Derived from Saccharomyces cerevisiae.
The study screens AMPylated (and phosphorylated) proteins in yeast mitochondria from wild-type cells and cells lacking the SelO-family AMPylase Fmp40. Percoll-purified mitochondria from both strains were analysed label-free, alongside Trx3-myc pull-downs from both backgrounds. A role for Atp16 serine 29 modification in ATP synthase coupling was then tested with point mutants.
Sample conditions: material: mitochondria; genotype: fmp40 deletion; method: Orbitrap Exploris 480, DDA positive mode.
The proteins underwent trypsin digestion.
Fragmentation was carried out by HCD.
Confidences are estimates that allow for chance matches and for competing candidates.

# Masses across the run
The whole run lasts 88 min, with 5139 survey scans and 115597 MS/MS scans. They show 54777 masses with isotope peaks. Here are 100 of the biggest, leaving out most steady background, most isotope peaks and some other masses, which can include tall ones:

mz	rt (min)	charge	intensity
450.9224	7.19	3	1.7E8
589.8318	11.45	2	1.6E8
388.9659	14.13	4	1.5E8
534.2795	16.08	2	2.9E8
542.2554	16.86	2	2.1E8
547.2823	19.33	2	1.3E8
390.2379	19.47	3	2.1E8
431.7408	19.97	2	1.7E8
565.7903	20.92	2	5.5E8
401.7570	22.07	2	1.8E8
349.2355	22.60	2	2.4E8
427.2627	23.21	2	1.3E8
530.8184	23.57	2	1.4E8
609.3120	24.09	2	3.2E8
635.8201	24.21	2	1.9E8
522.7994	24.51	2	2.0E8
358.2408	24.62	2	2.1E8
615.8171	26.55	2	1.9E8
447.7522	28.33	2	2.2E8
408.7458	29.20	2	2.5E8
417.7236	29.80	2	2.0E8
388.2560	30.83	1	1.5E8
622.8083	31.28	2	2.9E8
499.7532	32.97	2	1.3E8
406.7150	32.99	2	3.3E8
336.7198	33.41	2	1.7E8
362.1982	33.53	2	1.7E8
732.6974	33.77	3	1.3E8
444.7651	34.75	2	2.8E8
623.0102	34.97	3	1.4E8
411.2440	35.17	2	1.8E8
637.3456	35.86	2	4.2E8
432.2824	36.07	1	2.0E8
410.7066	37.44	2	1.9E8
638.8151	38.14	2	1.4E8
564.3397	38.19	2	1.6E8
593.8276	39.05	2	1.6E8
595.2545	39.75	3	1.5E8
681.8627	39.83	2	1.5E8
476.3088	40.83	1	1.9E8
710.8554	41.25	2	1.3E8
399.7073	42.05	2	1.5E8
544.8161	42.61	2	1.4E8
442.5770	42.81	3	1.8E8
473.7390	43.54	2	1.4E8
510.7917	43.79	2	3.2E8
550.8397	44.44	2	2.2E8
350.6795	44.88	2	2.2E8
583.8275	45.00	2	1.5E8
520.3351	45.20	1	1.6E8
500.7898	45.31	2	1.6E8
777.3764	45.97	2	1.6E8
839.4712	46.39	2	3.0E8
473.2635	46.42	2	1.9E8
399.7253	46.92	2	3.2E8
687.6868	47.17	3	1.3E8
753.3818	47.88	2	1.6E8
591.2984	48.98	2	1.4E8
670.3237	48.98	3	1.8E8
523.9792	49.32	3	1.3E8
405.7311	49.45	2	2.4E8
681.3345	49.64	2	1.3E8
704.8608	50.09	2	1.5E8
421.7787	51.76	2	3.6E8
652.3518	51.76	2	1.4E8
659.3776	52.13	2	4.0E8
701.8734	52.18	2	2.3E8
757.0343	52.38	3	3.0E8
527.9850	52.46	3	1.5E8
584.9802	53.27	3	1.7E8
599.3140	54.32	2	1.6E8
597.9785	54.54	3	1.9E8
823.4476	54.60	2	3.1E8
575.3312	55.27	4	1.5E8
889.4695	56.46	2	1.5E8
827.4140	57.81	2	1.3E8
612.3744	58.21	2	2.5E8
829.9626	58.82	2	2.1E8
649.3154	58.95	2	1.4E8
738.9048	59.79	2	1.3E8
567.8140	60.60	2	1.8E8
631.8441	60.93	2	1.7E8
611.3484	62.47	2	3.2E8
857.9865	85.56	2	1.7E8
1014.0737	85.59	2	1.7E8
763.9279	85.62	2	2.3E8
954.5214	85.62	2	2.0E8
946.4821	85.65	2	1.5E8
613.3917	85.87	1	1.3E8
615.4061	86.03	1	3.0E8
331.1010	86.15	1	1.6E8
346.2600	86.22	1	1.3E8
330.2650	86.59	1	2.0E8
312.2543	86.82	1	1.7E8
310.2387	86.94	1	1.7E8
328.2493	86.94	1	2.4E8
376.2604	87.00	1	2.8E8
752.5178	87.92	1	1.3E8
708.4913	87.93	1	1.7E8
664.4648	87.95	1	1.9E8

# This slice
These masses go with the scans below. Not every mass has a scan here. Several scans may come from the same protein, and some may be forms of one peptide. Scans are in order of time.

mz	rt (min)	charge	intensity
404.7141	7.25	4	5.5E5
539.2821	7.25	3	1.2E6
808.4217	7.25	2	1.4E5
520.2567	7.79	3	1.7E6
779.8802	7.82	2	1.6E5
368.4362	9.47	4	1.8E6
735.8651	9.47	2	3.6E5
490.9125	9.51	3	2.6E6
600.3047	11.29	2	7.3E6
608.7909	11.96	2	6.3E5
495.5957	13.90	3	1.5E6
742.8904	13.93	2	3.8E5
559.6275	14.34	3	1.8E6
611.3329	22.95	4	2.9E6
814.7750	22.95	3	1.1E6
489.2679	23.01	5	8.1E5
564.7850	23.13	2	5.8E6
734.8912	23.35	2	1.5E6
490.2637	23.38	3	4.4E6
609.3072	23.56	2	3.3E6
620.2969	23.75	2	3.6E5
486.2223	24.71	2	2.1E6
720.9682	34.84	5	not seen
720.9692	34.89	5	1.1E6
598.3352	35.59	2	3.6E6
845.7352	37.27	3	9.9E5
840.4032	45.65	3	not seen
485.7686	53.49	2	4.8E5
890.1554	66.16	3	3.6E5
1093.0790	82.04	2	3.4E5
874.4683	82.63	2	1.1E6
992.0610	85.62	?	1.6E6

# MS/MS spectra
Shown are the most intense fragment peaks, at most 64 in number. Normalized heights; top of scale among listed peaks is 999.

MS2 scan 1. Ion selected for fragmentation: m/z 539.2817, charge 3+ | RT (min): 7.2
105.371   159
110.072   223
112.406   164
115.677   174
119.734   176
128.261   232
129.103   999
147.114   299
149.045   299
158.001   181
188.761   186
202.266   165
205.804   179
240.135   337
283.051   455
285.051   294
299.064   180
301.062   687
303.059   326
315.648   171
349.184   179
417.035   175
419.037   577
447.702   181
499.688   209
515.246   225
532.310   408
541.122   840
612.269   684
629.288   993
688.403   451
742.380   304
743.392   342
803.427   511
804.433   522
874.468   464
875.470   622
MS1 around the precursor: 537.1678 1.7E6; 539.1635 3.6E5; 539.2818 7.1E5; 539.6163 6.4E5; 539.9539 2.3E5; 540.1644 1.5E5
Assignment: KEEQNIADGVEQKK (prob. 0.99)
From: Protein ZEO1 (ZEO1, Q08245)
Assigned peaks: 129.10 y1-H2O | 629.29 b5 | 612.27 b5-NH3 | 804.43 y7 13C | 803.43 y7 | 874.47 y8 | 688.40 y6 | 532.31 y4 | 240.14 b2-H2O | 742.38 b6 | 147.11 y1 | 515.25 b4

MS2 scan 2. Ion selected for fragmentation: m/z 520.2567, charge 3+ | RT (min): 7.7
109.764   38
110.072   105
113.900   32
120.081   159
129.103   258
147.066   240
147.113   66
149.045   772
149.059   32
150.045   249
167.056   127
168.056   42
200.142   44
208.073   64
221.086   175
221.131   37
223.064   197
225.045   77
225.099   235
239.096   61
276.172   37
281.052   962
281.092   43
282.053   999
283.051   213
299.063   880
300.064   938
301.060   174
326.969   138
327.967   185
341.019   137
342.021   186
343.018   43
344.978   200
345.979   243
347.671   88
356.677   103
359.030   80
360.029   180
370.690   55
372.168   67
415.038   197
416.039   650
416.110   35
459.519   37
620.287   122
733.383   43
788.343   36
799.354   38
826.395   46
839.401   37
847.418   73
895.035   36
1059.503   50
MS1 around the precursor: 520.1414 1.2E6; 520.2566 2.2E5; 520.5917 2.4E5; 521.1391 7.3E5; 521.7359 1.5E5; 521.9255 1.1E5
Assignment: SHFKPN(+0.98)NISEEQK (prob. 0.85)
From: LETM1 domain-containing protein YLH47, mitochondrial (YLH47, Q06493)
Assigned peaks: 129.10 y1-H2O | 225.10 b2 | 120.08 immonium F | 620.29 y5 | 110.07 immonium H | 356.68 b6++ | 347.67 b6-H2O++ | 847.42 y7 | 372.17 b3 | 147.11 y1 | 1059.50 y9 | 826.40 b7 | 733.38 y6

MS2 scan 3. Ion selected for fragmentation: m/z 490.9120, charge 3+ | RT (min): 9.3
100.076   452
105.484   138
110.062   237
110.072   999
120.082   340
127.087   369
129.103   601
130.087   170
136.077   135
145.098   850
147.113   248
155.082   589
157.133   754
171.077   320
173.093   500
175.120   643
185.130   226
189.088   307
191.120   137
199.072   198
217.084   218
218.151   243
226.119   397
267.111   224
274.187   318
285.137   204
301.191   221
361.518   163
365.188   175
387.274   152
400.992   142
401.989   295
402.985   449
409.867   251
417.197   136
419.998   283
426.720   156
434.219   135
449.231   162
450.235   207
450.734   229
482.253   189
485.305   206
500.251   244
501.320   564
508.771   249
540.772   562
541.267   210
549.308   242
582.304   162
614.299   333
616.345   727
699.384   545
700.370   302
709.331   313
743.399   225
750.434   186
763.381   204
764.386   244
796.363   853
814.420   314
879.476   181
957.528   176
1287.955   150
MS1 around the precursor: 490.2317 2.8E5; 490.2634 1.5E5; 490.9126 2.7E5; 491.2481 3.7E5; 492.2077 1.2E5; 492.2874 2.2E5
Assignment: ATAFHEAGHAIM(+15.99)AK (prob. 0.99)
From: Mitochondrial inner membrane i-AAA protease supercomplex subunit YME1 (YME1, P32795)
Assigned peaks: 110.07 immonium H | 145.10 a2 | 129.10 y1-H2O | 155.08 b2-H2O | 540.77 y10++ | 173.09 b2 | 226.12 b3-H2O | 120.08 immonium F | 614.30 y11++ | 814.42 y8 | 508.77 y10-CH4SO++ | 147.11 y1 | 218.15 y2 | 549.31 y5 | 743.40 y7 | 301.19 y3-CH4SO | 750.43 y8-CH4SO | 879.48 y9-CH4SO | 365.19 y3 | 130.09 y1-NH3 | 582.30 y11-CH4SO++

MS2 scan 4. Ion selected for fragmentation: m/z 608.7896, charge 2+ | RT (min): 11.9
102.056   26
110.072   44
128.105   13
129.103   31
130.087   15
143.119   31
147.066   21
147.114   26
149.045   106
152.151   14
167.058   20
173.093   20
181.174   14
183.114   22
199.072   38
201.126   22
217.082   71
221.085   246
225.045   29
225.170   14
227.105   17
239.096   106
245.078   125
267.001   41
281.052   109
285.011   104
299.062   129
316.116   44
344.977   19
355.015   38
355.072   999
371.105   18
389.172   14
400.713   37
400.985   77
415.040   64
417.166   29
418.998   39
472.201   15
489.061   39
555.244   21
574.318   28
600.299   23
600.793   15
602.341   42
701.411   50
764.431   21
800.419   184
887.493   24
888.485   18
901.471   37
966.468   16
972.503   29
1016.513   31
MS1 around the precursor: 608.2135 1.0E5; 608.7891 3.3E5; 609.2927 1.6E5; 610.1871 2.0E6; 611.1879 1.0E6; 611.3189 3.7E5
Assignment: N(+0.98)EATPEAEQVK (prob. 0.98)
From: Protein ZEO1 (ZEO1, Q08245)
Assigned peaks: 800.42 y7 | 245.08 b2 | 217.08 a2 | 316.12 b3 | 901.47 y8 | 400.71 y7++ | 129.10 y1-H2O | 972.50 y9 | 417.17 b4 | 574.32 y5 | 102.06 immonium E | 147.11 y1 | 130.09 y1-NH3

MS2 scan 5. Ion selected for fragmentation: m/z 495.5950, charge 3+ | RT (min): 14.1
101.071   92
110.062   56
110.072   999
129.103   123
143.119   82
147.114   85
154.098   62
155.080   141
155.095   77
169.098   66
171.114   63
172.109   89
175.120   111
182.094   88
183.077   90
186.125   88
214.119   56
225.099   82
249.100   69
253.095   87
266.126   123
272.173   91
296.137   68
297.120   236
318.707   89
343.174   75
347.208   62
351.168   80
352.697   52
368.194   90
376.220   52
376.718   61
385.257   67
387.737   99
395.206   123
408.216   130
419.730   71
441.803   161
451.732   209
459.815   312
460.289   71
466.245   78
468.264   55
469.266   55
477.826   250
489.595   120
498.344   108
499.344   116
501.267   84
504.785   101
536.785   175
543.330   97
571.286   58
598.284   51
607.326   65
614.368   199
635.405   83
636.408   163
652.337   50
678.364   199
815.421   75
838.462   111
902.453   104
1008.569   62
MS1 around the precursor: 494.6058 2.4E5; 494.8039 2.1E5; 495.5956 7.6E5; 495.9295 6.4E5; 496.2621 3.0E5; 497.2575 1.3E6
Assignment: QANVAVSHAM(+15.99)LATR (prob. 0.99)
From: Mitochondrial inner membrane i-AAA protease supercomplex subunit YME1 (YME1, P32795)
Assigned peaks: 110.07 immonium H | 297.12 b3-NH3 | 451.73 y8++ | 678.36 y6 | 614.37 y6-CH4SO | 536.79 y10++ | 408.22 y7++ | 395.21 b4-H2O | 489.60 p-H2O+++ | 838.46 y8-CH4SO | 175.12 y1 | 902.45 y8 | 504.79 y10-CH4SO++ | 543.33 y5-CH4SO | 101.07 a1 | 183.08 b2-NH3 | 172.11 a2 | 186.13 int. NV-CO | 182.09 b2-H2O | 501.27 y9++ | 143.12 int. VA-CO | 225.10 int. SH | 466.25 b5-H2O | 815.42 y7 | 419.73 y8-CH4SO++ | 460.29 y4 | 296.14 b3-H2O | 607.33 y5 | 171.11 int. VA | 1008.57 y10-CH4SO | 347.21 y3 | 214.12 int. NV | 469.27 y9-CH4SO++

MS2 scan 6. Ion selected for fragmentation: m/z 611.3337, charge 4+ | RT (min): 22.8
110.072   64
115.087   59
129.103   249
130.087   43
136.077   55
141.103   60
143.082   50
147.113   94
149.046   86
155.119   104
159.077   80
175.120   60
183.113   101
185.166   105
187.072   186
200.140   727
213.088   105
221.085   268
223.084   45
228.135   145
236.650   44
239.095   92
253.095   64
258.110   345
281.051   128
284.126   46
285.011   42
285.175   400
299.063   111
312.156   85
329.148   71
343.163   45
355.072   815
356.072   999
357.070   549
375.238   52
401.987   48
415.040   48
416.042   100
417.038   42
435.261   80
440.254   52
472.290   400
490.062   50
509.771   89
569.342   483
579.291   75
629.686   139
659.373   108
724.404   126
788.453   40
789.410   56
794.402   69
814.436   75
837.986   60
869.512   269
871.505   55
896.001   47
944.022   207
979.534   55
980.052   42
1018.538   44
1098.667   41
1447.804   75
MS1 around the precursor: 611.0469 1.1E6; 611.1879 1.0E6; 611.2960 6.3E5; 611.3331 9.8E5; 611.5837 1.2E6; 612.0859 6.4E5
Assignment: NIDAAAPDVKPHDTKPIGEAAAIK (prob. 0.90)
From: LETM1 domain-containing protein YLH47, mitochondrial (YLH47, Q06493)
Assigned peaks: 200.14 a2 | 258.11 int. DAA | 869.51 y9 | 129.10 y1-H2O | 944.02 y18++ | 228.14 b2 | 629.69 y18+++ | 724.40 y14++ | 659.37 y7 | 147.11 y1 | 312.16 int. PDV | 435.26 y9++ | 579.29 int. PHDTK | 1447.80 y14 | 329.15 int. DAAA | 110.07 immonium H | 837.99 y16++ | 979.53 y19++ | 440.25 int. PDVK | 284.13 int. APD | 343.16 b3 | 130.09 y1-NH3 | 1098.67 y11 | 788.45 y15++

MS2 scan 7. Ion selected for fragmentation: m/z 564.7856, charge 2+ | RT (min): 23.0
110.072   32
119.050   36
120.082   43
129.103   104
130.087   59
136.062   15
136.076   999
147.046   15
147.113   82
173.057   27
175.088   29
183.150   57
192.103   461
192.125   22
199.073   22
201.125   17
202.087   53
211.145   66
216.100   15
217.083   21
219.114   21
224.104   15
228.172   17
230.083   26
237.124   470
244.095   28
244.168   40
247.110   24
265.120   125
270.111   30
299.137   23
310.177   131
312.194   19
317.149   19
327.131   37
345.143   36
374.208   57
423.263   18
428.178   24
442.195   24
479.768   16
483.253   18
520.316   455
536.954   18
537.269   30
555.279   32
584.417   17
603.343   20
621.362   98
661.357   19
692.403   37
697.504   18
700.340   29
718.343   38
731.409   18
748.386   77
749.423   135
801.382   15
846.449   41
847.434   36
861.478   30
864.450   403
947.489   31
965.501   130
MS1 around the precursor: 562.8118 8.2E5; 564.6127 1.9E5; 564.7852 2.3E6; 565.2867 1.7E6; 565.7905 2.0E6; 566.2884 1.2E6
Assignment: YTN(+0.98)GATPLYK (prob. 0.99)
From: Mitochondrial inner membrane i-AAA protease supercomplex subunit YME1 (YME1, P32795)
Assigned peaks: 136.08 immonium Y | 237.12 a2 | 520.32 y4 | 864.45 y8 | 749.42 y7 | 310.18 y2 | 965.50 y9 | 265.12 b2 | 129.10 y1-H2O | 621.36 y5 | 147.11 y1 | 211.15 int. PL | 130.09 y1-NH3 | 183.15 int. PL-CO | 374.21 int. PLY | 846.45 y8-H2O | 692.40 y6 | 345.14 int. TN(+0.98)GA | 947.49 y9-H2O | 244.10 int. N(+0.98)GA | 173.06 int. N(+0.98)G | 247.11 b2-H2O | 199.07 int. TN(+0.98)-H2O | 217.08 int. TN(+0.98) | 312.19 int. TPL | 483.25 y9++ | 423.26 y3 | 731.41 y7-H2O | 801.38 b8-H2O

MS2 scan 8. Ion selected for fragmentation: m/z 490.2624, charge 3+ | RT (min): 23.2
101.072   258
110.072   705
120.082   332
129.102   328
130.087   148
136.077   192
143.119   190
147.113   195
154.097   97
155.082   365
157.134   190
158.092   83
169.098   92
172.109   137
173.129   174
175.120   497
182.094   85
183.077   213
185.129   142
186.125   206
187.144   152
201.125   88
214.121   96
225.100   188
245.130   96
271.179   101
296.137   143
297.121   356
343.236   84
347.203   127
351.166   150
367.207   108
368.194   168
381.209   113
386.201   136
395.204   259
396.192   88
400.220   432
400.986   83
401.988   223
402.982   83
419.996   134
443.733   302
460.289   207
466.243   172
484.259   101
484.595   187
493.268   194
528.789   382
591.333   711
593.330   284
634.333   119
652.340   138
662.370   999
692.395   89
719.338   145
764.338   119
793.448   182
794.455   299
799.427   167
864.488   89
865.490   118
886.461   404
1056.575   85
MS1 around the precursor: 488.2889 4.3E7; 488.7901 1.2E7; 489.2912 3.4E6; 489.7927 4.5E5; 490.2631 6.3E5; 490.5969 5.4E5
Relative to scan 5, this peptide measures about 16.00 Da lighter. The peaks in common include that scan's y1, y3 and y4. Shifted by that mass, divided by the ion's charge: scan 5's y5 to 591.33, y6 to 662.37, y7 to 799.43, y7++ to 400.22, y8 to 886.46.
Assignment: QANVAVSHAMLATR (prob. 0.99)
From: Mitochondrial inner membrane i-AAA protease supercomplex subunit YME1 (YME1, P32795)
Assigned peaks: 662.37 y6 | 591.33 y5 | 110.07 immonium H | 175.12 y1 | 400.22 y7++ | 886.46 y8 | 528.79 y10++ | 297.12 b3-NH3 | 443.73 y8++ | 395.20 b4-H2O | 101.07 a1 | 183.08 b2-NH3 | 460.29 y4 | 186.13 int. NV-CO | 493.27 y9++ | 157.13 int. LA-CO | 225.10 int. SH | 484.60 p-NH3+++ | 466.24 b5-H2O | 799.43 y7 | 296.14 b3-H2O | 185.13 int. LA | 652.34 b7-H2O | 172.11 a2 | 347.20 y3 | 484.26 b5 | 214.12 int. NV | 396.19 b4-NH3 | 1056.58 y10 | 182.09 b2-H2O | 158.09 y1-NH3

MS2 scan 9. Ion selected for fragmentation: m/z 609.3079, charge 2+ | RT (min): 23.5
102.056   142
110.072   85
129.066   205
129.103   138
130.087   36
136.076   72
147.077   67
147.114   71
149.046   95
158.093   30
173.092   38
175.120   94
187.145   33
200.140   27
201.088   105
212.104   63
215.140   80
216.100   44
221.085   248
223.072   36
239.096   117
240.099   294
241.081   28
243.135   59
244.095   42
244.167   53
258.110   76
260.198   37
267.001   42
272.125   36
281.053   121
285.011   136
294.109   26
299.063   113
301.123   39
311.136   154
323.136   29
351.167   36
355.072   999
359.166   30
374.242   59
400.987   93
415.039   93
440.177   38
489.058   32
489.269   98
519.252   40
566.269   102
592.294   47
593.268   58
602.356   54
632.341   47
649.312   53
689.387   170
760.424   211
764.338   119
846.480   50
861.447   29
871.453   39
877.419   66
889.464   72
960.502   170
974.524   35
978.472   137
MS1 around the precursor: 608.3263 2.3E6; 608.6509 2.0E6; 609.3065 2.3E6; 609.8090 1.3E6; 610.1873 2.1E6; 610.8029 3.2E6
Assignment: EQAEASIDNLK (prob. 0.99)
From: Protein ZEO1 (ZEO1, Q08245)
Assigned peaks: 240.10 b2-H2O | 760.42 y7 | 960.50 y9 | 689.39 y6 | 311.14 b3-H2O | 102.06 a1 | 129.10 y1-H2O | 489.27 y4 | 258.11 b2 | 889.46 y8 | 147.11 y1 | 374.24 y3 | 602.36 y5 | 871.45 y8-H2O | 440.18 b4-H2O | 260.20 y2 | 272.13 int. AEA | 130.09 y1-NH3 | 241.08 b2-NH3

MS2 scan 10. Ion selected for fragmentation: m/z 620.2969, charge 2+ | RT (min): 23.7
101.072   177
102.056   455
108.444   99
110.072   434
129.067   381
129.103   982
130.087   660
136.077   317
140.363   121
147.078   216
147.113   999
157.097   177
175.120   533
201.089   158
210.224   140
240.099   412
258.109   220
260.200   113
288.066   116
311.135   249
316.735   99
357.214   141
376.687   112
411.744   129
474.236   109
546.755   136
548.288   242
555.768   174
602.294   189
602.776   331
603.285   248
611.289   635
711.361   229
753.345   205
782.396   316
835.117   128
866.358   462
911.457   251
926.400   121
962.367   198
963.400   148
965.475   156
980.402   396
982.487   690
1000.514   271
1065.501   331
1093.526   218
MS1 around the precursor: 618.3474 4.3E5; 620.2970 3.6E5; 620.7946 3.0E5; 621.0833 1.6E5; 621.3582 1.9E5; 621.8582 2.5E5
Compared with scan 9, the neutral mass is about 21.98 Da heavier. Shared peaks include scan 9's b2, y1 and y2. Shifted by that mass: that scan's y6 to 711.36, y7 to 782.40, y8 to 911.46, y9 to 982.49.
Assignment: EQAEASIDNLK and a sodium ion in place of a proton (+21.982 Da), position not fixed by the fragments (prob. 0.90)
From: Protein ZEO1 (ZEO1, Q08245)
Assigned peaks: 147.11 y1 | 129.10 y1-H2O | 982.49 y9 | 130.09 y1-NH3 | 611.29 p-H2O++ | 866.36 b8 | 102.06 a1 | 240.10 b2-H2O | 980.40 b9 | 782.40 y7 | 911.46 y8 | 311.14 b3-H2O | 711.36 y6 | 258.11 b2 | 1093.53 y10-NH3 | 962.37 b9-H2O | 101.07 immonium Q | 555.77 y10++ | 201.09 int. AE | 965.48 y9-NH3 | 357.21 y3-NH3 | 260.20 y2

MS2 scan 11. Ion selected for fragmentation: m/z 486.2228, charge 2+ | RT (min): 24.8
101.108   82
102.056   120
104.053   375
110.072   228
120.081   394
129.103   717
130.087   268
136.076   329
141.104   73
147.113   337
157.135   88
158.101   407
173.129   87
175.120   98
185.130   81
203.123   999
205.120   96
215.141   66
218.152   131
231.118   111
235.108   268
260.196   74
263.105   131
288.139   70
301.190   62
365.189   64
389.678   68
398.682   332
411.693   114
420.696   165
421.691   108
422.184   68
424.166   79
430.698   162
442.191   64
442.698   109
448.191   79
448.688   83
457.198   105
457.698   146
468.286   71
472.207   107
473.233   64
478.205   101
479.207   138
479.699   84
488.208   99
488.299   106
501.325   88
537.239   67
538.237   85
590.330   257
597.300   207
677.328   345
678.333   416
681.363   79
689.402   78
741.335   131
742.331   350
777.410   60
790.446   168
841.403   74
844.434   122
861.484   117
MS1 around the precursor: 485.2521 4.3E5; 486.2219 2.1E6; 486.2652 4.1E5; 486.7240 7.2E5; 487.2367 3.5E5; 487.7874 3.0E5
Assignment: MVGFGDM(+15.99)AK (prob. 0.99)
From: Citrate/oxoglutarate carrier protein (YHM2, Q04013)
Assigned peaks: 203.12 a2 | 129.10 y1-H2O | 120.08 immonium F | 104.05 immonium M | 677.33 y7-CH4SO | 147.11 y1 | 130.09 y1-NH3 | 420.70 y8++ | 218.15 y2 | 741.34 y7 | 411.69 y8-H2O++ | 231.12 b2 | 101.11 immonium K | 288.14 b3 | 537.24 y5 | 365.19 y3 | 301.19 y3-CH4SO

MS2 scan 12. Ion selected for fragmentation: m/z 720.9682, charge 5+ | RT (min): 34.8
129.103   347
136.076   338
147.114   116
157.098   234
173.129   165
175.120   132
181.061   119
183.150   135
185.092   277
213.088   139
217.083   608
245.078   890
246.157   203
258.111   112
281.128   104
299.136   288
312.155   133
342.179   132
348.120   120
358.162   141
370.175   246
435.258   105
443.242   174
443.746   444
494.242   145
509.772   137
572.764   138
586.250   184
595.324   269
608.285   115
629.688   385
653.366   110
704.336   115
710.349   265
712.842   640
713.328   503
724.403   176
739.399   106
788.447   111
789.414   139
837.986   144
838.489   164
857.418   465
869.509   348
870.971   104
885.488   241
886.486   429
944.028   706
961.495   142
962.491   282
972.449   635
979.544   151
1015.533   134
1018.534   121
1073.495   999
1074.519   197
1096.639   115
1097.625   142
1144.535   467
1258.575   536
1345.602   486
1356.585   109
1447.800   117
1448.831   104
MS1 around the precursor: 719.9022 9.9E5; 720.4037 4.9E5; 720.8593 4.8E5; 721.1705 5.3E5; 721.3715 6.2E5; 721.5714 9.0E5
Against scan 6, this peptide measures about 1158.50 Da heavier. Shared peaks include that scan's y9++, y14, y14++, y15++, y16++, y18++, y18+++ and y19++.
Assignment: DELSLDDQDKNIDAAAPDVKPHDTKPIGEAAAIK (prob. 0.90)
From: LETM1 domain-containing protein YLH47, mitochondrial (YLH47, Q06493)
Assigned peaks: 245.08 b2 | 944.03 y18++ | 217.08 a2 | 886.49 y17-H2O++ | 629.69 y18+++ | 869.51 y9 | 129.10 y1-H2O | 724.40 y14++ | 838.49 y16++ 13C | 979.54 y19++ | 837.99 y16++ | 358.16 b3 | 312.16 int. PDV | 1447.80 y14 | 147.11 y1 | 258.11 int. DAA | 788.45 y15++ | 653.37 y19+++ | 435.26 y9++

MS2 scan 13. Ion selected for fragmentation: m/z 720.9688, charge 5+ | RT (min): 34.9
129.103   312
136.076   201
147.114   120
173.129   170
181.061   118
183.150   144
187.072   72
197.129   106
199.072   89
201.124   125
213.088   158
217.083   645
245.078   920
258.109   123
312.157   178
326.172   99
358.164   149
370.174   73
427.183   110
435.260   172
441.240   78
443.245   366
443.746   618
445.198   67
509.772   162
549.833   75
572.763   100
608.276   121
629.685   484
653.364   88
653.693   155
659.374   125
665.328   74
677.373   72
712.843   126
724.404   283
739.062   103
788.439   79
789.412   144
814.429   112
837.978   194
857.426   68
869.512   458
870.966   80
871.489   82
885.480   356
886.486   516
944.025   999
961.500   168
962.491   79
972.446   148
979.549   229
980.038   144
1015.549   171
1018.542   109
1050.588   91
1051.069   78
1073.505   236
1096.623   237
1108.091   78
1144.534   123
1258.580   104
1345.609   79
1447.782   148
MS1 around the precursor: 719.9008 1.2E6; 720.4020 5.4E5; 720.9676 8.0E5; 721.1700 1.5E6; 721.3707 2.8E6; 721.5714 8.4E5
Same precursor as scan 12 and at about the same time. Shared peaks include that scan's y14, y14++, y15++, y16++, y18++, y18+++, y19++ and y19+++.
Assignment: DELSLDDQDKNIDAAAPDVKPHDTKPIGEAAAIK (prob. 0.90)
From: LETM1 domain-containing protein YLH47, mitochondrial (YLH47, Q06493)
Assigned peaks: 944.03 y18++ | 245.08 b2 | 217.08 a2 | 886.49 y17-H2O++ | 629.69 y18+++ | 869.51 y9 | 129.10 y1-H2O | 724.40 y14++ | 979.55 y19++ | 837.98 y16++ | 312.16 int. PDV | 435.26 y9++ | 173.13 int. LS-CO | 213.09 int. PD | 653.69 y19+++ 13C | 358.16 b3 | 1447.78 y14 | 201.12 int. LS | 659.37 y7 | 258.11 int. DAA | 147.11 y1 | 427.18 b4-H2O | 739.06 y22+++ | 1050.59 y21++ | 653.36 y19+++ | 788.44 y15++ | 1108.09 y22++ | 549.83 y11++ | 187.07 int. DA | 445.20 b4

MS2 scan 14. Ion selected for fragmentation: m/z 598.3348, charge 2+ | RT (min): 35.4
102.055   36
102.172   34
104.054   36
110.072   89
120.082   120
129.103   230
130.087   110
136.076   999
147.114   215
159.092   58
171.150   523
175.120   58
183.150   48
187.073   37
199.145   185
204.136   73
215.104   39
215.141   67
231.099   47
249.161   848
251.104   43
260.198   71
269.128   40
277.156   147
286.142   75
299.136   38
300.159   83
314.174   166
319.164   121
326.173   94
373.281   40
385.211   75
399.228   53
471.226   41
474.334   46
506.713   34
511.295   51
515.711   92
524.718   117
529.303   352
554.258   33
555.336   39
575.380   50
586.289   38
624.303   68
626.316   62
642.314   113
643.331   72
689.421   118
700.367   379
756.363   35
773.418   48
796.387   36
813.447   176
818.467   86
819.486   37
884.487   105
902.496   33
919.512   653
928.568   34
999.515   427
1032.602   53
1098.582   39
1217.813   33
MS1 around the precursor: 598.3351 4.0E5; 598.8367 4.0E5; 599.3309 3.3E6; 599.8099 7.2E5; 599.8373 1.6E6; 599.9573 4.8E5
Assignment: YITENTTLLK (prob. 0.99)
From: Mitochondrial inner membrane i-AAA protease supercomplex subunit YME1 (YME1, P32795)
Assigned peaks: 136.08 immonium Y | 249.16 a2 | 919.51 y8 | 129.10 y1-H2O | 147.11 y1 | 277.16 b2 | 689.42 y6 | 130.09 y1-NH3 | 818.47 y7 | 260.20 y2 | 215.14 int. IT | 1032.60 y9 | 575.38 y5 | 231.10 int. TE | 474.33 y4 | 373.28 y3 | 102.06 immonium E | 902.50 y8-NH3

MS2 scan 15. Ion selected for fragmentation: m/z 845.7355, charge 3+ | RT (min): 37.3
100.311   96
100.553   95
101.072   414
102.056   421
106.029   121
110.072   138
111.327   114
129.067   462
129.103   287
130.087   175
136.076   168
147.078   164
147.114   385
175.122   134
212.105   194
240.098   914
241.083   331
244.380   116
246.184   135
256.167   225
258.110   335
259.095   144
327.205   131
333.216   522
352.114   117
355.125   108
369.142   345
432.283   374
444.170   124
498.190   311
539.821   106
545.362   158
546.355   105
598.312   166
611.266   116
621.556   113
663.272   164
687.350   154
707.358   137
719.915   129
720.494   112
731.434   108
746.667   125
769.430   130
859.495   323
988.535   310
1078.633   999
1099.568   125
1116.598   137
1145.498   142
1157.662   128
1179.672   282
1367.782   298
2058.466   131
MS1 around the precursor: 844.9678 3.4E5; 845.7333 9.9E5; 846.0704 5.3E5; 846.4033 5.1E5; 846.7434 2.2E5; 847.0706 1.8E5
Assignment: EQEEIM(+15.99)KEEEQQEENAIVSVK (prob. 0.99)
From: LETM1 domain-containing protein YLH47, mitochondrial (YLH47, Q06493)
Assigned peaks: 240.10 b2-H2O | 333.22 y3 | 102.06 a1 | 101.07 immonium Q | 147.11 y1 | 432.28 y4 | 369.14 b3-H2O | 258.11 b2 | 241.08 b2-NH3 | 859.50 y8 | 498.19 b4-H2O | 988.54 y9 | 129.10 y1-H2O | 130.09 y1-NH3 | 545.36 y5 | 687.35 y12++ | 259.10 int. EE | 1145.50 b19++ | 1116.60 y10 | 246.18 y2 | 1099.57 y10-NH3 | 611.27 b5-H2O

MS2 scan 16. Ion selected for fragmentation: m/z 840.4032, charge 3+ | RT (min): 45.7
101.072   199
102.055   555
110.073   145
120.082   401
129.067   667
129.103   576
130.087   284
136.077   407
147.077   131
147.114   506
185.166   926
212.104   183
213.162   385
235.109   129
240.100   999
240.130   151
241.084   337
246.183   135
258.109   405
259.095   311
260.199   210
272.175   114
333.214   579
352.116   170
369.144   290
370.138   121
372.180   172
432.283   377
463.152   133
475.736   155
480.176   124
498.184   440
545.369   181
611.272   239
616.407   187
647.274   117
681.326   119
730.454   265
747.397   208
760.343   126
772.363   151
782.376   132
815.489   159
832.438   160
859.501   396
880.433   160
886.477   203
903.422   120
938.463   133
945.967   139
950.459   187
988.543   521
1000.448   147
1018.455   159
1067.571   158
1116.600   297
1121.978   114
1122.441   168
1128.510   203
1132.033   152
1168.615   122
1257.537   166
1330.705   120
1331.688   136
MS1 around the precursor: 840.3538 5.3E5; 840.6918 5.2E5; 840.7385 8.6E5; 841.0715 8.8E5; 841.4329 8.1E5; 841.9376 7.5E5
Relative to scan 15, the neutral mass is about 16.00 Da lighter. Recurring here: that scan's y1, y2, y3, y4, y5, y8, y9 and y10.
Assignment: EQEEIMKEEEQQEENAIVSVK (prob. 0.99)
From: LETM1 domain-containing protein YLH47, mitochondrial (YLH47, Q06493)
Assigned peaks: 240.10 b2-H2O | 185.17 int. IV-CO | 333.21 y3 | 129.10 y1-H2O | 102.06 a1 | 988.54 y9 | 147.11 y1 | 498.18 b4-H2O | 258.11 b2 | 859.50 y8 | 213.16 int. IV | 432.28 y4 | 241.08 b2-NH3 | 259.10 int. EE | 1116.60 y10 | 369.14 b3-H2O | 130.09 y1-NH3 | 730.45 y7 | 611.27 b5-H2O | 1128.51 b9-H2O | 101.07 immonium Q | 616.41 y6 | 545.37 y5 | 372.18 int. EEI | 1257.54 b10-H2O | 880.43 y15++ | 1000.45 b8-NH3 | 945.97 y16++ | 246.18 y2

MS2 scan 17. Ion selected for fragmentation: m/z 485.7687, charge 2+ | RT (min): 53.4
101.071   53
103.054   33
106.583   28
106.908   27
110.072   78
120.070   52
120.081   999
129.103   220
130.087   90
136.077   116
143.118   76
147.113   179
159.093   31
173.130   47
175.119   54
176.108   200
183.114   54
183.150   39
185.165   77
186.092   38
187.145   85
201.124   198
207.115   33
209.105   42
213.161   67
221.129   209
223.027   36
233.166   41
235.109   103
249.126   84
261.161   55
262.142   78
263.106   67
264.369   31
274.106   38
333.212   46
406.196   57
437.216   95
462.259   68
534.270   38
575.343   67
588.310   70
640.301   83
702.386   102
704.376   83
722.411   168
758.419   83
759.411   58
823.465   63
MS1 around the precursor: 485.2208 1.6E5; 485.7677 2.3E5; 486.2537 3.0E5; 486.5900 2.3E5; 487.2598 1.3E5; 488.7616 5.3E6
Assignment: FTFLESVK (prob. 0.99)
From: Citrate/oxoglutarate carrier protein (YHM2, Q04013)
Assigned peaks: 120.08 immonium F | 129.10 y1-H2O | 221.13 a2 | 147.11 y1 | 722.41 y6 | 130.09 y1-NH3 | 249.13 b2 | 462.26 y4 | 575.34 y5 | 823.47 y7 | 261.16 int. FL | 333.21 y3 | 233.17 int. FL-CO

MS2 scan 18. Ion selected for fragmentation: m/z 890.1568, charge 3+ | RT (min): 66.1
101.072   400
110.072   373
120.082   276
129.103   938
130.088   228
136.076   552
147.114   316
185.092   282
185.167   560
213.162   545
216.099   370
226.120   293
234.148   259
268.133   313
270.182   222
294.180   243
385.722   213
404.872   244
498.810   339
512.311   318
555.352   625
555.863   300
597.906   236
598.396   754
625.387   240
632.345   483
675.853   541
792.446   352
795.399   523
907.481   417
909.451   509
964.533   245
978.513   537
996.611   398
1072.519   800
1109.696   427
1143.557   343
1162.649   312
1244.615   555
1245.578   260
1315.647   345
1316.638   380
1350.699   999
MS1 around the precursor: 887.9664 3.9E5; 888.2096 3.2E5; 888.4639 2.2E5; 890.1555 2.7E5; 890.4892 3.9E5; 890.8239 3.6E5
Assignment: LKDKIPSTLLIMATAYNYGNVQSK (prob. 0.99)
From: LETM1 domain-containing protein YLH47, mitochondrial (YLH47, Q06493)
Assigned peaks: 129.10 y1-H2O | 1072.52 y9 | 598.40 b5 | 555.35 b10++ | 1244.62 y11 | 136.08 immonium Y | 978.51 y18-H2O++ | 795.40 y7 | 909.45 y8 | 632.35 y6 | 1109.70 b10 | 101.07 immonium Q | 996.61 b9 | 216.10 int. QS | 1315.65 y12 | 1143.56 y10 | 498.81 b9++ | 512.31 int. PSTLL | 147.11 y1 | 185.09 int. PS | 234.15 y2 | 130.09 y1-NH3

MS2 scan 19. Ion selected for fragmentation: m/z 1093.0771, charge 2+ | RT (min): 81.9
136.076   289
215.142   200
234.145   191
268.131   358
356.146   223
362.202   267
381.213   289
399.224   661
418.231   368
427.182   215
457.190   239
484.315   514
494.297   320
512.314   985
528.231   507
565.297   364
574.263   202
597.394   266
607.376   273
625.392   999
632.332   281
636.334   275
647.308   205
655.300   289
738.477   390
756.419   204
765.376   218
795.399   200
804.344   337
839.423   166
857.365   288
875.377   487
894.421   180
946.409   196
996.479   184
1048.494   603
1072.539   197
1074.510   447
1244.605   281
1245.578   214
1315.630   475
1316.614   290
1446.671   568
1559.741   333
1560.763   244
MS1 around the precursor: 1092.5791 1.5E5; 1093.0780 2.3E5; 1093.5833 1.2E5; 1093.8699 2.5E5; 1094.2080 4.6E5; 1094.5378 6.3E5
Assignment: IPSTLLIMATAYNYGNVQSK at M+1 (prob. 0.99)
From: LETM1 domain-containing protein YLH47, mitochondrial (YLH47, Q06493)
Assigned peaks: 625.39 b6 | 512.31 b5 | 399.22 b4 | 1446.67 y13 | 484.32 a5 | 1315.63 y12 | 738.48 b7 | 1559.74 y14 | 494.30 b5-H2O | 381.21 b4-H2O | 136.08 immonium Y | 632.33 y6 | 607.38 b6-H2O | 362.20 y3 | 597.39 a6 | 795.40 y7 | 234.15 y2

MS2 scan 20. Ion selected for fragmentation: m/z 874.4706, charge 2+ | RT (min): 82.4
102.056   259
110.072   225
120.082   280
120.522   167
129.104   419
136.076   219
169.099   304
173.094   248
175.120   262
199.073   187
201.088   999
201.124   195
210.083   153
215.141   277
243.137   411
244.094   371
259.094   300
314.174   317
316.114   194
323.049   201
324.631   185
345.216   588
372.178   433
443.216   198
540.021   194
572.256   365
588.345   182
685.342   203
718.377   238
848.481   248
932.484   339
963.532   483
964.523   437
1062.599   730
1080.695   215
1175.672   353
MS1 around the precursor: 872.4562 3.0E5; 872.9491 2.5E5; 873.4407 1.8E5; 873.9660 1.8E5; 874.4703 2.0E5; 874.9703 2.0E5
Assignment: AELEEIVDFLKDPTK at M+1 (prob. 0.99)
From: Mitochondrial inner membrane i-AAA protease supercomplex subunit YME1 (YME1, P32795)
Assigned peaks: 201.09 b2 | 1062.60 y9 | 345.22 y3 | 963.53 y8 | 372.18 int. ELE | 129.10 y1-H2O | 243.14 int. EL | 572.26 b5 | 1175.67 y10 | 314.17 b3 | 259.09 int. EE | 120.08 immonium F | 215.14 int. EL-CO | 102.06 immonium E | 173.09 a2 | 848.48 y7 | 685.34 b6 | 443.22 b4 | 588.35 y5

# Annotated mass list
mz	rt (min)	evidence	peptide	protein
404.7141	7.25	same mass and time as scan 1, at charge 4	KEEQNIADGVEQKK	ZEO1
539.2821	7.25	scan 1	KEEQNIADGVEQKK	ZEO1
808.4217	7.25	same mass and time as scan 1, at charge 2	KEEQNIADGVEQKK	ZEO1
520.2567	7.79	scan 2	SHFKPN(+0.98)NISEEQK	YLH47
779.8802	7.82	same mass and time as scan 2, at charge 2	SHFKPN(+0.98)NISEEQK	YLH47
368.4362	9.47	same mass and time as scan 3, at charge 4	ATAFHEAGHAIM(+15.99)AK	YME1
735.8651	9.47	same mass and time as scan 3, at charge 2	ATAFHEAGHAIM(+15.99)AK	YME1
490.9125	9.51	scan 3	ATAFHEAGHAIM(+15.99)AK	YME1
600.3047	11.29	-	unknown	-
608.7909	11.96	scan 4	N(+0.98)EATPEAEQVK	ZEO1
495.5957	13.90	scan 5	QANVAVSHAM(+15.99)LATR	YME1
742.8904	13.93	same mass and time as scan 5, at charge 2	QANVAVSHAM(+15.99)LATR	YME1
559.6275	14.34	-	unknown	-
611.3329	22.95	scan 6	NIDAAAPDVKPHDTKPIGEAAAIK	YLH47
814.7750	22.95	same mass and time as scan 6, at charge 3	NIDAAAPDVKPHDTKPIGEAAAIK	YLH47
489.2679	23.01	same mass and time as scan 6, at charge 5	NIDAAAPDVKPHDTKPIGEAAAIK	YLH47
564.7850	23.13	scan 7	YTN(+0.98)GATPLYK	YME1
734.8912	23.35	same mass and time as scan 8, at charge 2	QANVAVSHAMLATR	YME1
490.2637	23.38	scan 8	QANVAVSHAMLATR	YME1
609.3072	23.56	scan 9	EQAEASIDNLK	ZEO1
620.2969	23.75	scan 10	EQAEASIDNLK with a sodium ion in place of a proton (+21.982 Da) (unlocalised)	ZEO1
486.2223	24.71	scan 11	MVGFGDM(+15.99)AK	YHM2
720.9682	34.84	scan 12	DELSLDDQDKNIDAAAPDVKPHDTKPIGEAAAIK	YLH47
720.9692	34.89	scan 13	DELSLDDQDKNIDAAAPDVKPHDTKPIGEAAAIK	YLH47
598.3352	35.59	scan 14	YITENTTLLK	YME1
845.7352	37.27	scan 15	EQEEIM(+15.99)KEEEQQEENAIVSVK	YLH47
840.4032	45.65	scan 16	EQEEIMKEEEQQEENAIVSVK	YLH47
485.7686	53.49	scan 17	FTFLESVK	YHM2
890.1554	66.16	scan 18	LKDKIPSTLLIMATAYNYGNVQSK	YLH47
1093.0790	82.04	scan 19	IPSTLLIMATAYNYGNVQSK at M+1	YLH47
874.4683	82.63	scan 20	AELEEIVDFLKDPTK at M+1	YME1
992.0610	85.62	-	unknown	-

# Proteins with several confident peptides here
- Scans 1, 4, 9 and 10: 3 peptides of Protein ZEO1 (ZEO1, Q08245). These scans cover residues 35-70 of its 113 residues.
- Scans 2, 6, 12, 13, 15, 16, 18 and 19: 6 peptides of LETM1 domain-containing protein YLH47, mitochondrial (YLH47, Q06493). These scans cover residues 197-209, 332-355 and 398-452 of its 454 residues.
- Scans 3, 5, 7, 8, 14 and 20: 5 peptides of Mitochondrial inner membrane i-AAA protease supercomplex subunit YME1 (YME1, P32795). These scans cover residues 94-107, 253-262, 291-305 and 536-559 of its 747 residues.
- Scans 11 and 17: 2 peptides of Citrate/oxoglutarate carrier protein (YHM2, Q04013). These scans cover residues 54-61 and 291-299 of its 314 residues.